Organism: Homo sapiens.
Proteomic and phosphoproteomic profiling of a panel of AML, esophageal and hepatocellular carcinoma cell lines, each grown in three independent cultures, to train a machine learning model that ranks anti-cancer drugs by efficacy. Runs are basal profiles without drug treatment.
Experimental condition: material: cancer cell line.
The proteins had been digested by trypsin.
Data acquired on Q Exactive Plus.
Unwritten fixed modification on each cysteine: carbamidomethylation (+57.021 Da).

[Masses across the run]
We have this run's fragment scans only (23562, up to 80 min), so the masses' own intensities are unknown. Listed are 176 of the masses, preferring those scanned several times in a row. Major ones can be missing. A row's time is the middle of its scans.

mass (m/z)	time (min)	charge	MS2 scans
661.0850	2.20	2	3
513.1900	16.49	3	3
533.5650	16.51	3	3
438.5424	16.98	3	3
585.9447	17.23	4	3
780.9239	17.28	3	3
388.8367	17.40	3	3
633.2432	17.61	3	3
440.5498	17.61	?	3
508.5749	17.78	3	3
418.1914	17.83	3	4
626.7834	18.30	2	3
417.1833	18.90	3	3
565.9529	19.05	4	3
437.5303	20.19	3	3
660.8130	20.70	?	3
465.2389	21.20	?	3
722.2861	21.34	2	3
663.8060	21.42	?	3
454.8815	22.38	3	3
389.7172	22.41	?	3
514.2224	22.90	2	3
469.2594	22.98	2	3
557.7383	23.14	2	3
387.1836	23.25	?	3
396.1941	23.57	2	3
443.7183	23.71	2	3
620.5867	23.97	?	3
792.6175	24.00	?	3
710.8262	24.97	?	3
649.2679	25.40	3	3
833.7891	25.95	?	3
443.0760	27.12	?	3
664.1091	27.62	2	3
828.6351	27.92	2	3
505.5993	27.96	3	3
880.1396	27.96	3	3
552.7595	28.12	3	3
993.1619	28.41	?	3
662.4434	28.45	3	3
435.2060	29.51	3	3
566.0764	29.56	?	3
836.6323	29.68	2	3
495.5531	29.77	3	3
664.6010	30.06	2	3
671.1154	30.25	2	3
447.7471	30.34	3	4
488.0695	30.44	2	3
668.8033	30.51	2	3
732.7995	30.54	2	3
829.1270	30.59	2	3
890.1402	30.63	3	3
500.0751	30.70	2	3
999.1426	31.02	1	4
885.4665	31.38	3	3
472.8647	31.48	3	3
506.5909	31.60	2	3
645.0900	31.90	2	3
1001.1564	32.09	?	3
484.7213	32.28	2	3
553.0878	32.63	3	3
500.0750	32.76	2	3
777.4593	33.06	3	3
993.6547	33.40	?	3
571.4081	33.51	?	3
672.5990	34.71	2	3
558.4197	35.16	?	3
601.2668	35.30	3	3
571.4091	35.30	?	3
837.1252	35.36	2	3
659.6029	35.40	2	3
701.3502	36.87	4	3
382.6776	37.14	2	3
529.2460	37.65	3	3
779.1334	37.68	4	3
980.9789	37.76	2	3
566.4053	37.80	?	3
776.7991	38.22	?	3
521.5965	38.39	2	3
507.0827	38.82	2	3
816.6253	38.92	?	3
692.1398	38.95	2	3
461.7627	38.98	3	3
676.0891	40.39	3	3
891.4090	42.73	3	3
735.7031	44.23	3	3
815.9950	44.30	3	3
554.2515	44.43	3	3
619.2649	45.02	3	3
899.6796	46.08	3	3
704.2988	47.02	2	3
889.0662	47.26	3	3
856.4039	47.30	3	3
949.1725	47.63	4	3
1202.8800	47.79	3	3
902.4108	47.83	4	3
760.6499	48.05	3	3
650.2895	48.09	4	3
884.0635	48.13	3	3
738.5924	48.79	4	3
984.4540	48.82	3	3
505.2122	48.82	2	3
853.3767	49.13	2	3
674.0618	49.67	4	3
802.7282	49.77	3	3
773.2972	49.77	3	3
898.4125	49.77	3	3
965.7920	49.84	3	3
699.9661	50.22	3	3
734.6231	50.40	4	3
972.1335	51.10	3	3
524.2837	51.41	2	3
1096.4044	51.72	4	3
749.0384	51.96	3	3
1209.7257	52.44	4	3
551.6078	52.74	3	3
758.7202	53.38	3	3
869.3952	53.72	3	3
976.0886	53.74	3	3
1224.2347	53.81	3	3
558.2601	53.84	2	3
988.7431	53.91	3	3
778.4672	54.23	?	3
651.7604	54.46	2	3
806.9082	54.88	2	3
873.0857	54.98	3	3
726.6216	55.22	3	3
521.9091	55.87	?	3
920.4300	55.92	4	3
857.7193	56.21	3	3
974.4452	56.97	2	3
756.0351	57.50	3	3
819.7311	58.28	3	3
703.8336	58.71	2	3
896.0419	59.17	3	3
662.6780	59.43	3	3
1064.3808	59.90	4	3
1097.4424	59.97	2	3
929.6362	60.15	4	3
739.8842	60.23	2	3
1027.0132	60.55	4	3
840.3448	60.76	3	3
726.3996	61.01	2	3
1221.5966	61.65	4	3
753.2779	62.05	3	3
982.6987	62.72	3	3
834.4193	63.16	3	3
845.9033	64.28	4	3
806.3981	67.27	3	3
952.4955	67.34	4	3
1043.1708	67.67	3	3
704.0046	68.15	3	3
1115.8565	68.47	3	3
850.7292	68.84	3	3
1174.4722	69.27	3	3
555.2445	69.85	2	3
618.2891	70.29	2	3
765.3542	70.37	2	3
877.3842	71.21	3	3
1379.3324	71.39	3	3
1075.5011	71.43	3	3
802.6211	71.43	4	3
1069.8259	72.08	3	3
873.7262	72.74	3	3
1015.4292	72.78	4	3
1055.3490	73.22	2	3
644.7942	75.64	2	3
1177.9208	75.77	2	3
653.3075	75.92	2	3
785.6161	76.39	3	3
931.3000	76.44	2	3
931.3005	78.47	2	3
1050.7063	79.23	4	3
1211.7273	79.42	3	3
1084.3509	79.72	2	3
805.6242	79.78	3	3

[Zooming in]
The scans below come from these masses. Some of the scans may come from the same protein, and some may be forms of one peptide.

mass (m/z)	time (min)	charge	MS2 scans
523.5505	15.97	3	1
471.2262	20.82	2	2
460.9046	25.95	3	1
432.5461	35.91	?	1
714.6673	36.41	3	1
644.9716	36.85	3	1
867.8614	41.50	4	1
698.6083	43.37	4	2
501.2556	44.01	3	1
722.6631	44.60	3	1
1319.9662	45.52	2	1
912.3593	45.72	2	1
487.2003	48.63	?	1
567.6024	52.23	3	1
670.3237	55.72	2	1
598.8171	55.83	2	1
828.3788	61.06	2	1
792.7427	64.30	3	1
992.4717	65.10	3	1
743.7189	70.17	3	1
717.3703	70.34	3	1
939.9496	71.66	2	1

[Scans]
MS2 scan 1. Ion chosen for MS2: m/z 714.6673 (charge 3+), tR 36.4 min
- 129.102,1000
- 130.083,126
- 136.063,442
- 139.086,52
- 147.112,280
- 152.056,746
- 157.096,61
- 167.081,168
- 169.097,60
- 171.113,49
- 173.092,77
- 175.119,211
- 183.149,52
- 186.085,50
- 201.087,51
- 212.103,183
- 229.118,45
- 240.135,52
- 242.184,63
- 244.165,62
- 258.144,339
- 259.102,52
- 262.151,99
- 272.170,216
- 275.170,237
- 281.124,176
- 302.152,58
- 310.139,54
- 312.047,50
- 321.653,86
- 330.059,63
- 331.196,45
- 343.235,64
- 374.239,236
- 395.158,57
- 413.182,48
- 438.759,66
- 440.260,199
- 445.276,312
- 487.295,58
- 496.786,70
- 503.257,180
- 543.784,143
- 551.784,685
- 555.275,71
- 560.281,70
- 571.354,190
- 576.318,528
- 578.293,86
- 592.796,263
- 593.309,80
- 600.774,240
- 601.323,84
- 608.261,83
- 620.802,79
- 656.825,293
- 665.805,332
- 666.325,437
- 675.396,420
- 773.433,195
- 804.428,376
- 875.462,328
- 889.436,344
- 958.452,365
Peptide: KITSGNSSNS[+79.9663]PNAEVMAVQK
Reliability: 98%
Source protein: Activating transcription factor 7-interacting protein 2 (ATF7IP2, Q5U623)
What each peak is: y1-H2O (129.102), y1 (147.112), b2 (242.184), y2-NH3 (258.144), int. SGN (259.102), y2 (275.170), int. VMA (302.152), b3 (343.235), y3 (374.239), y4 (445.276), b5 (487.295), y10(2+) (543.784), y5 (576.318), y11-H3PO4(2+) (578.293), b6 (601.323), b13-H3PO4(2+) (620.802), y7 (804.428), y8 (875.462), b9 (889.436), b10-H3PO4 (958.452)

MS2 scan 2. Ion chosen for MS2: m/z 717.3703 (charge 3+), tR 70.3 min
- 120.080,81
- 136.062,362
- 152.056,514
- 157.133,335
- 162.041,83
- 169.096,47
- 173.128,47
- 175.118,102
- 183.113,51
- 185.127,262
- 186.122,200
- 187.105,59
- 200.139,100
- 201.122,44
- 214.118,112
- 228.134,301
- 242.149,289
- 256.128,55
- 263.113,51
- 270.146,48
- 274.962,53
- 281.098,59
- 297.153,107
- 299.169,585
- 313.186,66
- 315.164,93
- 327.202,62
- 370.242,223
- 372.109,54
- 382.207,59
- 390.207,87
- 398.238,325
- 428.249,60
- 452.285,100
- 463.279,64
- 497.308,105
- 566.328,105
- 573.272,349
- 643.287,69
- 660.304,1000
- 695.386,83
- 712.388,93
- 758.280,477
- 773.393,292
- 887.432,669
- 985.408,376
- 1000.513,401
Peptide: ALNVVQSVLQINLSNS[+79.9663]TNR
Reliability: 90%
Close rivals: ALNVVQSVLQINLSNST[+79.9663]NR (confidence 5%)
Localization is not certain.
Source protein: Nucleolar protein 8 (NOL8, Q76FK4)
What each peak is under the best match: a2 (157.133), int. SV-H2O (169.096), int. LS-CO (173.128), y1 (175.118), int. LS-H2O (183.113), b2 (185.127), int. NV-CO (186.122), int. SV (187.105), int. LN-CO (200.139), int. LS (201.122), int. NV (214.118), int. LN (228.134), int. LQ (242.149), int. VQS-H2O (297.153), b3 (299.169), int. NVV (313.186), int. VQS (315.164), int. LNV (327.202), a4 (370.242), y3 (390.207), b4 (398.238), int. QSVL (428.249), b5 (497.308), y5-H3PO4 (573.272), y6-H3PO4 (660.304), b7 (712.388), y6 (758.280), y7-H3PO4 (773.393), y8-H3PO4 (887.432), y8 (985.408), y9-H3PO4 (1000.513)

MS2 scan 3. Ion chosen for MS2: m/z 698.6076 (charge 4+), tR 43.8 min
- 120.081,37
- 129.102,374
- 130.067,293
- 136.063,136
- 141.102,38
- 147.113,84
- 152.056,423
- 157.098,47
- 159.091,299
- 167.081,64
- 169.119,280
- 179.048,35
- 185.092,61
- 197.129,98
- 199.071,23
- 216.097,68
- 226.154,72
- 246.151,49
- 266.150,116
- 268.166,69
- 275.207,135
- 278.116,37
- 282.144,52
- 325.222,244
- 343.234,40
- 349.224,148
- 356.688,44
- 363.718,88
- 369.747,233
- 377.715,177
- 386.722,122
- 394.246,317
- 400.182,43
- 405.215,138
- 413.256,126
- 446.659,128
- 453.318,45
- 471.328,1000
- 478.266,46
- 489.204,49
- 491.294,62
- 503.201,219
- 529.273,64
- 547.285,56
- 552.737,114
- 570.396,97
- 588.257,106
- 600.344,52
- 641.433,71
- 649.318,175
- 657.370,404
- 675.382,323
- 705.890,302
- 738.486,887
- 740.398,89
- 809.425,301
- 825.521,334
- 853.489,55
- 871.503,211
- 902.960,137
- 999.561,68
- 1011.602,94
Peptide: KPPAPPSPVQSQS[+79.9663]PSTNWSPAVPVKK
Reliability: 85%
Close rivals: KPPAPPSPVQSQSPS[+79.9663]TNWSPAVPVKK (confidence 5%)
Localization is not certain.
Source protein: Serine/arginine repetitive matrix protein 1 (SRRM1, Q8IYB3)
What each peak is under the best match: y1-H2O (129.102), y1 (147.113), int. PS-CO (157.098), imm W (159.091), int. PS-H2O (167.081), int. PS (185.092), int. PV (197.129), int. QS (216.097), b2 (226.154), b5(2+) (246.151), int. PPA (266.150), int. PAV (268.166), y2 (275.207), int. PPS (282.144), int. PVK (325.222), y7(2+) (369.747), b8-H2O(2+) (377.715), b8(2+) (386.722), b4 (394.246), int. PSTN (400.182), y4-H2O (453.318), y4 (471.328), int. PPSPV (478.266), b5 (491.294), int. PPAPPS (547.285), y5 (570.396), y6 (641.433), b7 (675.382), y13(2+) (705.890), y7 (738.486), y14-H3PO4(2+) (740.398), y8 (825.521), b9-H2O (853.489), b9 (871.503), b10 (999.561), y9 (1011.602)

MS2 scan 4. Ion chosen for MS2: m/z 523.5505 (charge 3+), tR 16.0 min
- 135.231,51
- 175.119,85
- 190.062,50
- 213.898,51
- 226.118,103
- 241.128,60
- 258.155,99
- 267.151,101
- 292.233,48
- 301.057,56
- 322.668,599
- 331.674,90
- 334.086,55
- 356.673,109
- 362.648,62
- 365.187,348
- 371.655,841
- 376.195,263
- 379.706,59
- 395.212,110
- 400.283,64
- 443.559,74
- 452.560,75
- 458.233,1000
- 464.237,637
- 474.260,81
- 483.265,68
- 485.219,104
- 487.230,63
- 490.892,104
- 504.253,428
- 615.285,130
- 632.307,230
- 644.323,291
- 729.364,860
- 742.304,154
Peptide: TRHS[+79.9663]PT[+79.9663]PQQSNR
Reliability: 98%
Source protein: Serine/arginine repetitive matrix protein 1 (SRRM1, Q8IYB3)
What each peak is: y1 (175.119), int. PQ (226.118), b2-NH3 (241.128), b2 (258.155), y6-NH3(2+) (356.673), y6(2+) (365.187), b6-H3PO4(2+) (371.655), y3 (376.195), b3 (395.212), b4-H3PO4 (464.237), y4-NH3 (487.230), parent-H3PO4(3+) (490.892), y4 (504.253), y5-NH3 (615.285), y5 (632.307), y6 (729.364), b6-H3PO4 (742.304)

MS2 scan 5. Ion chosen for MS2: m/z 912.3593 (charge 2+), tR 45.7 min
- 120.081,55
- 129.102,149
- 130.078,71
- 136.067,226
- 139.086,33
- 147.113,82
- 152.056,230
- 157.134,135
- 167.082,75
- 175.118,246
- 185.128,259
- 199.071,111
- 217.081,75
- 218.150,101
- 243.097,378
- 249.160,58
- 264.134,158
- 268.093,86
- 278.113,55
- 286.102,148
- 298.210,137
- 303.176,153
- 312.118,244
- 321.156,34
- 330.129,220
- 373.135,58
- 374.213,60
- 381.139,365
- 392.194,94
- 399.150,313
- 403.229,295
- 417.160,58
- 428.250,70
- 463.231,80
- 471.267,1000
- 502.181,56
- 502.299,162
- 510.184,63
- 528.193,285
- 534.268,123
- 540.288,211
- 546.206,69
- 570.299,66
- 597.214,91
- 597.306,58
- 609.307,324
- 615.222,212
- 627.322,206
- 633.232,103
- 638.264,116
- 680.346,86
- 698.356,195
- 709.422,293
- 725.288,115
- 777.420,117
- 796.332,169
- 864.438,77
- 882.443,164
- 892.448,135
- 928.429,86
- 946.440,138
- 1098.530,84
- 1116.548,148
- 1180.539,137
Peptide: [+42.0106]-AESSESFTM[+15.9949]ASS[+79.9663]PAQR
Reliability: 99%
Source protein: DNA replication licensing factor MCM2 (MCM2, P49736)
What each peak is: imm F (120.081), y1 (175.118), int. ES-H2O (199.071), int. ES (217.081), b2 (243.097), y2 (303.176), b3-H2O (312.118), b3 (330.129), y3 (374.213), b4-H2O (399.150), b4 (417.160), y4 (471.267), b5-H2O (528.193), y5-H3PO4 (540.288), b5 (546.206), b6-H2O (615.222), y6-H3PO4 (627.322), b6 (633.232), y5 (638.264), y7-H3PO4 (698.356), y6 (725.288), y7 (796.332), y9-H3PO4 (946.440), y11-H3PO4 (1180.539)

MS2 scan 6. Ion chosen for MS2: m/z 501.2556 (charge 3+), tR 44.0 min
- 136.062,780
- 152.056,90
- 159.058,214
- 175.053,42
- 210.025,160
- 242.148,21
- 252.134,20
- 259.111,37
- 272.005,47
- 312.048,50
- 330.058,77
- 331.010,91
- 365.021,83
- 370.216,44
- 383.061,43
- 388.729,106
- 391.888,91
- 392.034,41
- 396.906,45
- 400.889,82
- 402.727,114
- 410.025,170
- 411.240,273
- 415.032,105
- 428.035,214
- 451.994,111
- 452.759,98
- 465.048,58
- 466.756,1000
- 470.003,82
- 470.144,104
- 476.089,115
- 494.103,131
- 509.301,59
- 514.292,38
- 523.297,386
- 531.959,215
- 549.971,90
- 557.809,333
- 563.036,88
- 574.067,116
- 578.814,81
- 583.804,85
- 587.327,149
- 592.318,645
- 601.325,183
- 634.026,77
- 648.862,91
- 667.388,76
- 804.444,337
Peptide: GGVRPVTHQLS[+79.9663]SLA
Reliability: 85%
Close rivals: GGVRPVTHQLSS[+79.9663]LA (confidence 15%)
Localization is not certain.
Source protein: GEM-interacting protein (GMIP, Q9P107)
What each peak is under the best match: b4 (370.216), b8(2+) (402.727), b9(2+) (466.756), b10-H2O(2+) (514.292), b10(2+) (523.297), b11-H3PO4(2+) (557.809), b12-H3PO4(2+) (601.325), b7 (667.388), b8 (804.444)

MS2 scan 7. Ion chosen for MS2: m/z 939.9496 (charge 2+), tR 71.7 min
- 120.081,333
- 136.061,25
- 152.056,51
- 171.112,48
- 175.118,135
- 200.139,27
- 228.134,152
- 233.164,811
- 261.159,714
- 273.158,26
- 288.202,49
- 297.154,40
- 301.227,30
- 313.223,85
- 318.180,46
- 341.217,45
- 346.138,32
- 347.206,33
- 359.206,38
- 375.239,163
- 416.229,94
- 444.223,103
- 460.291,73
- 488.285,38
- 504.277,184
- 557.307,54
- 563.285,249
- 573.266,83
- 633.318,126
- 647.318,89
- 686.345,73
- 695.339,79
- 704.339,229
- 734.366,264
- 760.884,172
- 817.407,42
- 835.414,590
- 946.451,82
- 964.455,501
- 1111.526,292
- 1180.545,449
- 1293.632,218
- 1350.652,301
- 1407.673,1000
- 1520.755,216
Peptide: LFIGGLS[+79.9663]FETTEESLR
Reliability: 99%
Source protein: Heterogeneous nuclear ribonucleoproteins A2/B1 (HNRNPA2B1, P22626)
What each peak is: imm F (120.081), int. IG (171.112), y1 (175.118), int. IGG (228.134), a2 (233.164), b2 (261.159), y2 (288.202), int. FIG (318.180), int. IGGL (341.217), a5 (460.291), b5 (488.285), y4 (504.277), y5 (633.318), y11-H3PO4(2+) (647.318), y13-H3PO4(2+) (704.339), y6 (734.366), y14-H3PO4(2+) (760.884), y7-H2O (817.407), y7 (835.414), y8-H2O (946.451), y8 (964.455), y9 (1111.526), y10-H3PO4 (1180.545), y11-H3PO4 (1293.632), y12-H3PO4 (1350.652), y13-H3PO4 (1407.673), y14-H3PO4 (1520.755)

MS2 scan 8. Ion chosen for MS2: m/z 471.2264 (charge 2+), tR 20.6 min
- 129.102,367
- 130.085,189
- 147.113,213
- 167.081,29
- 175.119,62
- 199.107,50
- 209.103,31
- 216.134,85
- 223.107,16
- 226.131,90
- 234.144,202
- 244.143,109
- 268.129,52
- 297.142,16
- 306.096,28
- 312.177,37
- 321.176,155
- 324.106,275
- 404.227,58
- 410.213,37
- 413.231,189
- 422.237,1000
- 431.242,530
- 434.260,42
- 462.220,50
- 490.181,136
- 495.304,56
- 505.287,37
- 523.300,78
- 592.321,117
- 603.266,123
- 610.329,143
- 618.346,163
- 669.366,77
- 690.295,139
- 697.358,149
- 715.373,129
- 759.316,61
Peptide: RS[+79.9663]PSLSSK
Reliability: 99%
Source protein: Serine/arginine repetitive matrix protein 1 (SRRM1, Q8IYB3)
What each peak is: y1-H2O (129.102), y1-NH3 (130.085), y1 (147.113), y2-H2O (216.134), b2-H3PO4 (226.131), y2 (234.144), b2-H2O (306.096), y3 (321.176), b2 (324.106), b4-H3PO4 (410.213), parent-H3PO4(2+) (422.237), y4 (434.260), parent-H2O(2+) (462.220), b4-H2O (490.181), b5-H3PO4 (523.300), b5-H2O (603.266), b6-H3PO4 (610.329), y6 (618.346), b6-H2O (690.295), b7-H3PO4 (697.358)

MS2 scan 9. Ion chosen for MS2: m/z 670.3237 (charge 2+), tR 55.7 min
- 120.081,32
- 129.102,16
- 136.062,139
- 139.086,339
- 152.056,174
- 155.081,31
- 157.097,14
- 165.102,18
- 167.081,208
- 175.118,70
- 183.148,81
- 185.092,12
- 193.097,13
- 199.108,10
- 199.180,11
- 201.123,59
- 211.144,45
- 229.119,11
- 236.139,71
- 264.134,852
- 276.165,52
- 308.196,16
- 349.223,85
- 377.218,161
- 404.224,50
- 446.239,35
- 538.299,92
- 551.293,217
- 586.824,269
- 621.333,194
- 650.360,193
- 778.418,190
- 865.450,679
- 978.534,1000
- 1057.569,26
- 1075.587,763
Peptide: S[+79.9663]PPLSQVFQTR
Reliability: 99%
Source protein: Eukaryotic translation initiation factor 4E transporter (EIF4ENIF1, Q9NRA8)
What each peak is: imm F (120.081), b2-H3PO4 (167.081), y1 (175.118), int. PL-CO (183.148), int. LS (201.123), int. PL (211.144), b3-H3PO4 (264.134), y2 (276.165), int. PPL (308.196), b4-H3PO4 (377.218), y3 (404.224), y9(2+) (538.299), y4 (551.293), y10(2+) (586.824), parent-H3PO4(2+) (621.333), y5 (650.360), y6 (778.418), y7 (865.450), y8 (978.534), y9-H2O (1057.569), y9 (1075.587)

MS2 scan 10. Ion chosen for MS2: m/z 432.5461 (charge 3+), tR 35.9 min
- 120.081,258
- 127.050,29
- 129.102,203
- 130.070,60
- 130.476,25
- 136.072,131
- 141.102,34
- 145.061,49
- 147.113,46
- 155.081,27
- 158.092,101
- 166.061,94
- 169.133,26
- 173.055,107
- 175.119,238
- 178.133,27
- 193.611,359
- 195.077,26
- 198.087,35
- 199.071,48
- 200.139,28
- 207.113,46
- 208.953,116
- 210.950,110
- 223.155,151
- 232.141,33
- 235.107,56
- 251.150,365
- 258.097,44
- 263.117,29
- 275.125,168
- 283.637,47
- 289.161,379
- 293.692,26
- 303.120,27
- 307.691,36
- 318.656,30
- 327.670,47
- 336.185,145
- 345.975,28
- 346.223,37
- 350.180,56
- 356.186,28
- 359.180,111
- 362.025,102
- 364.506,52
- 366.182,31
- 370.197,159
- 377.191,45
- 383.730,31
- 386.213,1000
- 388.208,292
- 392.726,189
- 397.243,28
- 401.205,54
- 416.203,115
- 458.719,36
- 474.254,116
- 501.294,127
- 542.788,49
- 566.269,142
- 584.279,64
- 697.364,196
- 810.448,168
Peptide: IHHLLS[+79.9663]EPGGR
Reliability: 99%
Source protein: Golgin subfamily A member 8N (GOLGA8N, F8WBI6) (or a close relative)
What each peak is: int. PG (155.081), y1-NH3 (158.092), y1 (175.119), y4(2+) (193.611), a2 (223.155), y2 (232.141), b2 (251.150), int. HH (275.125), y3 (289.161), b5(2+) (307.691), b3-H2O (370.197), y4 (386.213), b3 (388.208), y9-H3PO4(2+) (474.254), b4 (501.294), y10-H3PO4(2+) (542.788), y6-H3PO4 (584.279), y7-H3PO4 (697.364), y8-H3PO4 (810.448)

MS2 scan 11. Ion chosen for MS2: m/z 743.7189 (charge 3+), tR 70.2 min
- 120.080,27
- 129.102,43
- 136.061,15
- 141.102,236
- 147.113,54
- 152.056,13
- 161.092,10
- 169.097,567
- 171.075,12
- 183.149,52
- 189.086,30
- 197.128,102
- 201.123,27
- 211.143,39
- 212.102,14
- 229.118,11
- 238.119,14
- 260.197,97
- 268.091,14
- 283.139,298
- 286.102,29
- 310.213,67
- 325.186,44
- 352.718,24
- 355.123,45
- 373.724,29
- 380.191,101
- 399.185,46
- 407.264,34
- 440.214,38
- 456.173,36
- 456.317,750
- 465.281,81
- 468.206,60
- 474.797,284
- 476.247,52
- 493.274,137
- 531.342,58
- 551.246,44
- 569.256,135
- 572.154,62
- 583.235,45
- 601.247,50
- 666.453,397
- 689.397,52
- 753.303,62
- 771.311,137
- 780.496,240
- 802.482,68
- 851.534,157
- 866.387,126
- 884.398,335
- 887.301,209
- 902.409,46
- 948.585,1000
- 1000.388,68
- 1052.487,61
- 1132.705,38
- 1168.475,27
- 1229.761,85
Peptide: TSS[+79.9663]TDLSDIPALPANPIPVIK
Reliability: 55%
Close rivals: TSST[+79.9663]DLSDIPALPANPIPVIK (confidence 20%); TS[+79.9663]STDLSDIPALPANPIPVIK (confidence 10%); TSSTDLS[+79.9663]DIPALPANPIPVIK (confidence 10%)
Localization is not certain.
Source protein: Poly(A) polymerase alpha (PAPOLA, P51003)
What each peak is under the best match: y1-H2O (129.102), int. PA-CO (141.102), y1 (147.113), a2 (161.092), int. PA (169.097), b2-H2O (171.075), int. IP-CO (183.149), b2 (189.086), int. PV (197.128), int. LS (201.123), int. IP (211.143), int. NP (212.102), int. DL (229.118), y2 (260.197), int. PAN (283.139), int. IPV (310.213), int. NPI (325.186), int. PANP (380.191), int. PIPV (407.264), y4 (456.317), y9(2+) (474.797), int. PANPI (493.274), y10(2+) (531.342), b5 (572.154), y6 (666.453), y7 (780.496), y8 (851.534), b8 (887.301), b9-H3PO4 (902.409), y9 (948.585), b9 (1000.388), y11 (1132.705), b11 (1168.475), y12 (1229.761)

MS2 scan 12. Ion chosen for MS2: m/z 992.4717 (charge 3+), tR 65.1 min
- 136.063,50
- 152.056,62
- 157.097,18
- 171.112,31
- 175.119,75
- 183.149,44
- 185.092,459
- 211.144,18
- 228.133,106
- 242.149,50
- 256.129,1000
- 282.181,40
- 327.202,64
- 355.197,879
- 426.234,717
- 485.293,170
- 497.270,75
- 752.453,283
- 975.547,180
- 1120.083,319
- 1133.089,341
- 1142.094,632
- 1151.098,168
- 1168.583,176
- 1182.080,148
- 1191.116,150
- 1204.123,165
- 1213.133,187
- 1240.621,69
Peptide: [+42.0106]-AAAVAAPLAAGGEEAAATTS[+79.9663]VPGS[+79.9663]PGLPGRR
Reliability: 45%
Close rivals: [+42.0106]-AAAVAAPLAAGGEEAAATT[+79.9663]SVPGS[+79.9663]PGLPGRR (confidence 20%); [+42.0106]-AAAVAAPLAAGGEEAAAT[+79.9663]TSVPGS[+79.9663]PGLPGRR (confidence 20%)
Localization is not certain.
Source protein: Leucine-rich repeat and calponin homology domain-containing protein 4 (LRCH4, O75427)
What each peak is under the best match: a2 (157.097), int. AV (171.112), y1 (175.119), int. PL-CO (183.149), b2 (185.092), int. PL (211.144), a3 (228.133), int. AAV (242.149), b3 (256.129), int. APL (282.181), a4 (327.202), b4 (355.197), b5 (426.234), y4 (485.293), b6 (497.270), y7 (752.453), y10-H3PO4 (975.547)

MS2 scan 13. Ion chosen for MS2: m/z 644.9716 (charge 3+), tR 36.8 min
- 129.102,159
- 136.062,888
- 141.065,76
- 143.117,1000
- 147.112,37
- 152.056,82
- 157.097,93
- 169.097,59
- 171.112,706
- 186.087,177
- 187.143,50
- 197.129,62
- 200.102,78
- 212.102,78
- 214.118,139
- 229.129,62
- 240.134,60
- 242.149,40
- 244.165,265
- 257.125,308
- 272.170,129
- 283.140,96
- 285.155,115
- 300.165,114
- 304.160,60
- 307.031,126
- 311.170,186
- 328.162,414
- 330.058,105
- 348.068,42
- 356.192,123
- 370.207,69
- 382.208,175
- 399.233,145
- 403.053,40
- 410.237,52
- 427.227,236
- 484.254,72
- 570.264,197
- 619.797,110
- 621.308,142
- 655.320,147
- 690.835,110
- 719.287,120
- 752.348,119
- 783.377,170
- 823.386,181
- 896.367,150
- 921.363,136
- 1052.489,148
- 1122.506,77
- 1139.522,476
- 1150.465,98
Peptide: AVVGGAAAVSTQAMHNGS[+79.9663]PK
Reliability: 99%
Source protein: Leucine-rich repeat and calponin homology domain-containing protein 4 (LRCH4, O75427)
What each peak is: y1-H2O (129.102), a2 (143.117), y1 (147.112), y3-H3PO4(2+) (157.097), b2 (171.112), int. GGA (186.087), int. QA (200.102), int. VGG (214.118), int. AAV (242.149), y2 (244.165), int. GGAA (257.125), int. VGGA (285.155), y4-H3PO4 (370.207), y5-H3PO4 (484.254), y11-H3PO4(2+) (570.264), y12-H3PO4(2+) (619.797), y6-H3PO4 (621.308), y13-H3PO4(2+) (655.320), y14-H3PO4(2+) (690.835), y6 (719.287), y7-H3PO4 (752.348), y17-H3PO4(2+) (783.377), y8-H3PO4 (823.386), y8 (921.363), y10-H3PO4 (1052.489), y11-H3PO4 (1139.522), y10 (1150.465)

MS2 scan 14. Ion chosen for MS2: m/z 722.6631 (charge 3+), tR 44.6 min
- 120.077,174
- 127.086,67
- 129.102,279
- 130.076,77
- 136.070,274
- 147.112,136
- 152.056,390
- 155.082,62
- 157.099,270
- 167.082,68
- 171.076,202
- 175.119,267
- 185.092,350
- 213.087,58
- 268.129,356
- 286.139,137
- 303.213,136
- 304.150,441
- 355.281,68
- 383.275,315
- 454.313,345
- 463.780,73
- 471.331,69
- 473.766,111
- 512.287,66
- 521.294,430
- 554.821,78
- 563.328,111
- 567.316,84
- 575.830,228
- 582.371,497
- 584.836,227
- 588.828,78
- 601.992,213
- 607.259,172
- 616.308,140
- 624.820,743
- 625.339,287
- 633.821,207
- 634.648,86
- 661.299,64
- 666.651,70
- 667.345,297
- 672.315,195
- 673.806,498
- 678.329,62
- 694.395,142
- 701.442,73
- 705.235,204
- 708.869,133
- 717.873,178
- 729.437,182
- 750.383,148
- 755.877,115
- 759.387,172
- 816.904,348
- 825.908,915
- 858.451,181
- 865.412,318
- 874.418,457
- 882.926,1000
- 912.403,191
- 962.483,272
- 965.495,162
Peptide: RIIAQFS[+79.9663]KDYETTDNPST
Reliability: 99%
Source protein: NHS-like protein 2 (NHSL2, Q5HYW2)
What each peak is: b2-NH3(2+) (127.086), y3-H2O (286.139), y3 (304.150), a3 (355.281), b3 (383.275), b4 (454.313), b8-H3PO4(2+) (463.780), b9-H3PO4(2+) (521.294), b5 (582.371), b11-H3PO4(2+) (667.345), a6 (701.442), b12-H3PO4(2+) (717.873), b6 (729.437), b14-H3PO4(2+) (825.908), b15-H3PO4(2+) (882.926)

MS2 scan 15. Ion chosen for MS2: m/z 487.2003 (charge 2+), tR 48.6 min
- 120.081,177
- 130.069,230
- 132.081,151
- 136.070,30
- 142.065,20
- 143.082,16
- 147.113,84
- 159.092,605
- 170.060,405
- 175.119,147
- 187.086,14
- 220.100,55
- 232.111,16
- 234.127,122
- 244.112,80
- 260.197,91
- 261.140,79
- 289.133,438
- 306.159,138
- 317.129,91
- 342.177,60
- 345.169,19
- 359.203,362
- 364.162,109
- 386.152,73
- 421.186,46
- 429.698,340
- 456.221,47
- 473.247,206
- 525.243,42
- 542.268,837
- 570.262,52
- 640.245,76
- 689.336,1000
Peptide: WFS[+79.9663]NPSR
Reliability: 99%
Source protein: Eukaryotic translation initiation factor 4E transporter (EIF4ENIF1, Q9NRA8)
What each peak is: imm F (120.081), imm W (159.092), y1 (175.119), a2 (306.159), y3-NH3 (342.177), y6-H3PO4(2+) (345.169), y3 (359.203), y4-NH3 (456.221), y4 (473.247), y5-H3PO4 (542.268), y5 (640.245), y6-H3PO4 (689.336)

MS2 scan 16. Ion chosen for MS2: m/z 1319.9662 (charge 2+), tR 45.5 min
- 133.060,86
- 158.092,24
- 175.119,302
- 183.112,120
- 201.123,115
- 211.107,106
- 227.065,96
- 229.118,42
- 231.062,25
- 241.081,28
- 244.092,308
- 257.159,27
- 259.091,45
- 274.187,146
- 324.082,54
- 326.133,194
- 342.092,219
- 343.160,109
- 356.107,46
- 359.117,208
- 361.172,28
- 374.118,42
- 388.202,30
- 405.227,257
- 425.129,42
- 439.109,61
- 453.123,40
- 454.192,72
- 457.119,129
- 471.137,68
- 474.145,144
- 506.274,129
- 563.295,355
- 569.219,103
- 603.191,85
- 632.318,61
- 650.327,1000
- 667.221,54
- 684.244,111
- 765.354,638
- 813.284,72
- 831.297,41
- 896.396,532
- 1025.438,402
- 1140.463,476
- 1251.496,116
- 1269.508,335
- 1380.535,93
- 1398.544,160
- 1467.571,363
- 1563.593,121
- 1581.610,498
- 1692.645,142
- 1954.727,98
Peptide: EVDQDDEENS[+79.9663]EEDEMDSGTMVR
Reliability: 99%
Source protein: Serine/threonine-protein kinase 4 (STK4, Q13043)
What each peak is: y1-NH3 (158.092), y1 (175.119), a2 (201.123), b2-H2O (211.107), b2 (229.118), int. DD (231.062), int. EE-H2O (241.081), int. DQ (244.092), y2-NH3 (257.159), int. EE (259.091), y2 (274.187), b3-H2O (326.133), int. VDQ (343.160), int. DEE-H2O (356.107), int. DQD (359.117), int. DEE (374.118), y3-NH3 (388.202), y3 (405.227), b4-H2O (454.192), int. DQDD (474.145), y4 (506.274), y5 (563.295), b5-H2O (569.219), y6-H2O (632.318), y6 (650.327), b6-H2O (684.244), y7 (765.354), b7-H2O (813.284), b7 (831.297), y8 (896.396), y9 (1025.438), y10 (1140.463), y11-H2O (1251.496), y11 (1269.508), y12-H2O (1380.535), y12 (1398.544), y13-H3PO4 (1467.571), y14-H3PO4 (1581.610), y17-H3PO4 (1954.727)

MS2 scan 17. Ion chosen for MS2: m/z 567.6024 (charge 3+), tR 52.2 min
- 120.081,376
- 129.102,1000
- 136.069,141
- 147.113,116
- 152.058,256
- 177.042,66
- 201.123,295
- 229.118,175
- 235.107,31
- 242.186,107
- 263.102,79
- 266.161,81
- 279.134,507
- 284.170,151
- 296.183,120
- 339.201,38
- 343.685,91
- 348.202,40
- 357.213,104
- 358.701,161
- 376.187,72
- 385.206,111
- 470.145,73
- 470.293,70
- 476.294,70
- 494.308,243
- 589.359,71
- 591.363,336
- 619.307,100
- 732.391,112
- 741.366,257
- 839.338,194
Peptide: no reliable match

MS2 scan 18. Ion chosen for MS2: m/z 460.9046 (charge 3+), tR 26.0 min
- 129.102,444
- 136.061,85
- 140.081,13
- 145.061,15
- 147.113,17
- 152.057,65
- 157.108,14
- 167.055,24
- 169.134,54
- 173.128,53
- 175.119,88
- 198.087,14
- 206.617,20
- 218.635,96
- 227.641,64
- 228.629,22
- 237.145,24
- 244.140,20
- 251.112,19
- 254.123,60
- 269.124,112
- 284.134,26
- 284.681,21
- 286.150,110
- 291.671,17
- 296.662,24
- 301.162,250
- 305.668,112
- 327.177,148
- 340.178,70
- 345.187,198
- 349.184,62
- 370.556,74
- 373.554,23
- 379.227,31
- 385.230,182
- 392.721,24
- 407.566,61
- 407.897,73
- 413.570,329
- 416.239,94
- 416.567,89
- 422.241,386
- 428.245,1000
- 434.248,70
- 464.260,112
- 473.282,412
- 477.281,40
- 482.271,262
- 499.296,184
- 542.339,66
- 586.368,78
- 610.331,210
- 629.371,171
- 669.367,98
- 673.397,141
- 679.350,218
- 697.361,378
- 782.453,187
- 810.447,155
Peptide: ERPVQSLKTS[+79.9663]R
Reliability: 80%
Close rivals: ERPVQSLKT[+79.9663]SR (confidence 20%)
Localization is not certain.
Source protein: Periphilin-1 (PPHLN1, Q8NEY8)
What each peak is under the best match: y1-H2O (157.108), y1 (175.119), y4-H3PO4(2+) (237.145), y2-H3PO4 (244.140), b2-NH3 (269.124), b2 (286.150), b5-H2O(2+) (296.662), b5(2+) (305.668), b6-H2O(2+) (340.178), y3-H3PO4 (345.187), b6(2+) (349.184), parent-H3PO4(3+) (428.245), b4-H2O (464.260), y4-H3PO4 (473.282), b4 (482.271), y9-H3PO4(2+) (499.296), y5-H3PO4 (586.368), b5 (610.331), a6 (669.367), y6-H3PO4 (673.397), b6-H2O (679.350), b6 (697.361), a7 (782.453), b7 (810.447)

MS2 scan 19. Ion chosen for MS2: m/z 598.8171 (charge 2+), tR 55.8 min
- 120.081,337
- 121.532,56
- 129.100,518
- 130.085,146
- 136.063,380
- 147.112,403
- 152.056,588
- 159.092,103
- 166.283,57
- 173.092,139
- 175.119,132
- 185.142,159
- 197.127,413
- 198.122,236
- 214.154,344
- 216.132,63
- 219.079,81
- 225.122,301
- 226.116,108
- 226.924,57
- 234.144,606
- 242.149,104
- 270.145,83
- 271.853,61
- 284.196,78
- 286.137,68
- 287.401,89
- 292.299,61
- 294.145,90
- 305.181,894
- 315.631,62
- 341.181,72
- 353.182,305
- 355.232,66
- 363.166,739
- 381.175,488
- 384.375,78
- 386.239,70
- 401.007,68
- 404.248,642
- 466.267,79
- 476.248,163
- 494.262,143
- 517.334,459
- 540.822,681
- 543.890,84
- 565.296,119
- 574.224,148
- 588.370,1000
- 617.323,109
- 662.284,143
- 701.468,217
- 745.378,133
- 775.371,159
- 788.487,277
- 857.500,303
Peptide: QLS[+79.9663]SLALVASK
Reliability: 90%
Close rivals: QLSS[+79.9663]LALVASK (confidence 5%)
Localization is not certain.
Source protein: GEM-interacting protein (GMIP, Q9P107)
What each peak is under the best match: y1-NH3 (130.085), y1 (147.112), a2 (214.154), y2-H2O (216.132), b2-NH3 (225.122), y2 (234.144), b2 (242.149), int. ALV (284.196), y3 (305.181), int. ALVA (355.232), y4-H2O (386.239), y4 (404.248), y5 (517.334), y6 (588.370), b6-H2O (662.284), b7-H2O (775.371), y8 (788.487), y9-H3PO4 (857.500)

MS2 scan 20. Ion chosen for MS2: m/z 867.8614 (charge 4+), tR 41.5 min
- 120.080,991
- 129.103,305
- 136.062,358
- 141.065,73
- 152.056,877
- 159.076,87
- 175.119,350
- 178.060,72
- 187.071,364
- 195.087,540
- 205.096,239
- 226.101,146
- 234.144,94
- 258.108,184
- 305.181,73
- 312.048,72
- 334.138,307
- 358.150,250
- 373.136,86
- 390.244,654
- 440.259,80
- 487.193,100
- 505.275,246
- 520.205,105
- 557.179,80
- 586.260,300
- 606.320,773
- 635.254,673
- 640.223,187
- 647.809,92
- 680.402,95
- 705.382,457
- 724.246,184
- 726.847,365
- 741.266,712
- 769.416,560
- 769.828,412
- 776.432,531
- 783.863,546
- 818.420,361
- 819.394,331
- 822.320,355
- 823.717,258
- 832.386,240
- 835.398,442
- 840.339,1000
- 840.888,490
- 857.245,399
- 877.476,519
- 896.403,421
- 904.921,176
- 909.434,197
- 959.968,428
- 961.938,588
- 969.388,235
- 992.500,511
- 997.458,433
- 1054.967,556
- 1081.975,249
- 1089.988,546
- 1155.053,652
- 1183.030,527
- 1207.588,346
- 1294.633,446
Peptide: TTS[+79.9663]EDNEVFGEADANQNNGTSSQDTAVTDSKR
Reliability: 45%
Close rivals: TT[+79.9663]SEDNEVFGEADANQNNGTSSQDTAVTDSKR (confidence 40%); T[+79.9663]TSEDNEVFGEADANQNNGTSSQDTAVTDSKR (confidence 10%)
Localization is not certain.
Source protein: Myelin basic protein (MBP, P02686)
What each peak is under the best match: imm F (120.080), int. GT-H2O (141.065), int. GT (159.076), y1 (175.119), int. GE (187.071), int. FG (205.096), int. GEA (258.108), int. FGE (334.138), int. GEAD (373.136), y3 (390.244), y4 (505.275), y5 (606.320), y12(2+) (647.809), y6 (705.382), y14(2+) (726.847), y7 (776.432), y15(2+) (783.863), y16-NH3(2+) (832.386), y16(2+) (840.888), b7 (857.245), y8 (877.476), y17-NH3(2+) (896.403), y17(2+) (904.921), y18(2+) (961.938), y9 (992.500), y19(2+) (997.458), y20(2+) (1054.967), y21-NH3(2+) (1081.975), y11 (1207.588), y12 (1294.633)

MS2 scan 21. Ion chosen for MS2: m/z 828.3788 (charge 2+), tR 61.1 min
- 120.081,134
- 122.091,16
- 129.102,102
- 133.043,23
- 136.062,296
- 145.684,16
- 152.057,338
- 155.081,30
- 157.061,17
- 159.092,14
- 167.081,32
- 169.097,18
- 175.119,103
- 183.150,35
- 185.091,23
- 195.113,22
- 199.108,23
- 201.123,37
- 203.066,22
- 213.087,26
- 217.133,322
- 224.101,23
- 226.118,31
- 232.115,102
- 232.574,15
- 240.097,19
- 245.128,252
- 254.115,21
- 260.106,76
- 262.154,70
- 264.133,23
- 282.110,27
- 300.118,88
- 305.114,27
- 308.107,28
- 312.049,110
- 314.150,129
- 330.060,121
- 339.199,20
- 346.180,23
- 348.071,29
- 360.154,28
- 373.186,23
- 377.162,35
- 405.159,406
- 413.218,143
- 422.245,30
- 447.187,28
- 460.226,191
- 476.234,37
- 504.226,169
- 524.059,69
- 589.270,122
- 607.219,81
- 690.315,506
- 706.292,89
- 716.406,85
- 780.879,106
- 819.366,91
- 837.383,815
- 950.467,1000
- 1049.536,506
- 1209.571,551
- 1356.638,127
Peptide: SDPFCVLFTENNGR
Reliability: 99%
Source protein: Copine-2 (CPNE2, Q96FN4)
What each peak is: imm F (120.081), imm C(cam) (133.043), y1 (175.119), int. DP-CO (185.091), b2 (203.066), int. DP (213.087), int. PF-CO (217.133), int. PF (245.128), int. CV (260.106), b3-H2O (282.110), b3 (300.118), int. FC (308.107), y3 (346.180), int. DPF (360.154), int. PFC (405.159), b4 (447.187), y4 (460.226), int. PFCV (504.226), y5 (589.270), b5 (607.219), y6 (690.315), b6 (706.292), b7 (819.366), y7 (837.383), y8 (950.467), y9 (1049.536), y10 (1209.571), y11 (1356.638)

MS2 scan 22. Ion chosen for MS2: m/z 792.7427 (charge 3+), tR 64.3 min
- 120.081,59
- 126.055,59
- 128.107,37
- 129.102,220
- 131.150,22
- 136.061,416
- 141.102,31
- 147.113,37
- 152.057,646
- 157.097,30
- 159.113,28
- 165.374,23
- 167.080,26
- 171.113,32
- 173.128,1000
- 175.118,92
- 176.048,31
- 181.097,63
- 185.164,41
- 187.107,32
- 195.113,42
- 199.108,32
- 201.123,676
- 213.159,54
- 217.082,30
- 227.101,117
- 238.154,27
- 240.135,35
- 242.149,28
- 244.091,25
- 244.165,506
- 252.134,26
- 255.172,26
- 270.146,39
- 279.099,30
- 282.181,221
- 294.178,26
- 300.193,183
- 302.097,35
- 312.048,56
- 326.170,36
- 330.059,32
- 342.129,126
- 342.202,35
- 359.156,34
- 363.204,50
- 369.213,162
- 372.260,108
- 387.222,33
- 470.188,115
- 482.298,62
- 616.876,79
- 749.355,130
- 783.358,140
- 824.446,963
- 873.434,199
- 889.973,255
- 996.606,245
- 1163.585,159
Peptide: SIVSLMPEDQIS[+79.9663]PVSEVLKPK
Reliability: 98%
Source protein: Protein PRR14L (PRR14L, Q5THK1)
What each peak is: y1-H2O (129.102), y1 (147.113), int. VS-CO (159.113), a2 (173.128), int. IV-CO (185.164), int. VS (187.107), int. PE-CO (199.108), b2 (201.123), int. IV (213.159), int. SE (217.082), int. PE (227.101), int. QI (242.149), int. DQ (244.091), y2 (244.165), b3-H2O (282.181), b3 (300.193), int. PED (342.129), int. EVL (342.202), b4-H2O (369.213), y3 (372.260), b4 (387.222), int. PEDQ (470.188), b5-H2O (482.298), y15-H3PO4(2+) (824.446), y15(2+) (873.434), y16-H3PO4(2+) (889.973), y9 (996.606)

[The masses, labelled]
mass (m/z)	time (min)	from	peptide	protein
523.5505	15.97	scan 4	TRHS[+79.9663]PT[+79.9663]PQQSNR	SRRM1
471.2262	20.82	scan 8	RS[+79.9663]PSLSSK	SRRM1
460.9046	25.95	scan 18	ERPVQSLKTS[+79.9663]R (site uncertain)	PPHLN1
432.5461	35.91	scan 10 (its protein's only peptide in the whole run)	IHHLLS[+79.9663]EPGGR	GOLGA8N (or a close relative) (rests on one peptide)
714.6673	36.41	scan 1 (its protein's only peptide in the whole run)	KITSGNSSNS[+79.9663]PNAEVMAVQK	ATF7IP2 (rests on one peptide)
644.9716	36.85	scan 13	AVVGGAAAVSTQAMHNGS[+79.9663]PK	LRCH4
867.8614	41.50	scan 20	TTS[+79.9663]EDNEVFGEADANQNNGTSSQDTAVTDSKR (site uncertain)	MBP
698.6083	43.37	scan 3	KPPAPPSPVQSQS[+79.9663]PSTNWSPAVPVKK (site uncertain)	SRRM1
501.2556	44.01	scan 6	GGVRPVTHQLS[+79.9663]SLA (site uncertain)	GMIP
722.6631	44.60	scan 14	RIIAQFS[+79.9663]KDYETTDNPST	NHSL2
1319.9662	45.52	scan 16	EVDQDDEENS[+79.9663]EEDEMDSGTMVR	STK4
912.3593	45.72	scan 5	[+42.0106]-AESSESFTM[+15.9949]ASS[+79.9663]PAQR	MCM2
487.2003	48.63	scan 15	WFS[+79.9663]NPSR	EIF4ENIF1
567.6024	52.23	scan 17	unassigned	-
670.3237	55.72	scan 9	S[+79.9663]PPLSQVFQTR	EIF4ENIF1
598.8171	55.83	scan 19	QLS[+79.9663]SLALVASK (site uncertain)	GMIP
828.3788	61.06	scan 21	SDPFCVLFTENNGR	CPNE2
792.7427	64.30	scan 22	SIVSLMPEDQIS[+79.9663]PVSEVLKPK	PRR14L
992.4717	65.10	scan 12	[+42.0106]-AAAVAAPLAAGGEEAAATTS[+79.9663]VPGS[+79.9663]PGLPGRR (site uncertain)	LRCH4
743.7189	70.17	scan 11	TSS[+79.9663]TDLSDIPALPANPIPVIK (site uncertain)	PAPOLA
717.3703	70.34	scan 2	ALNVVQSVLQINLSNS[+79.9663]TNR (site uncertain)	NOL8
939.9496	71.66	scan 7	LFIGGLS[+79.9663]FETTEESLR	HNRNPA2B1

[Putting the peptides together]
- Scans 3, 4 and 8: 3 peptides of Serine/arginine repetitive matrix protein 1 (SRRM1, Q8IYB3). These scans cover residues 411-422, 652-659 and 763-788 of its 904 residues.
- Scans 6 and 19: 2 peptides of GEM-interacting protein (GMIP, Q9P107). These scans cover residues 875-893 of its 970 residues.
- Scans 9 and 15: 2 peptides of Eukaryotic translation initiation factor 4E transporter (EIF4ENIF1, Q9NRA8). These scans cover residues 340-346 and 564-574 of its 985 residues.
- Scans 12 and 13: 2 peptides of Leucine-rich repeat and calponin homology domain-containing protein 4 (LRCH4, O75427). These scans cover residues 2-32 and 440-459 of its 683 residues.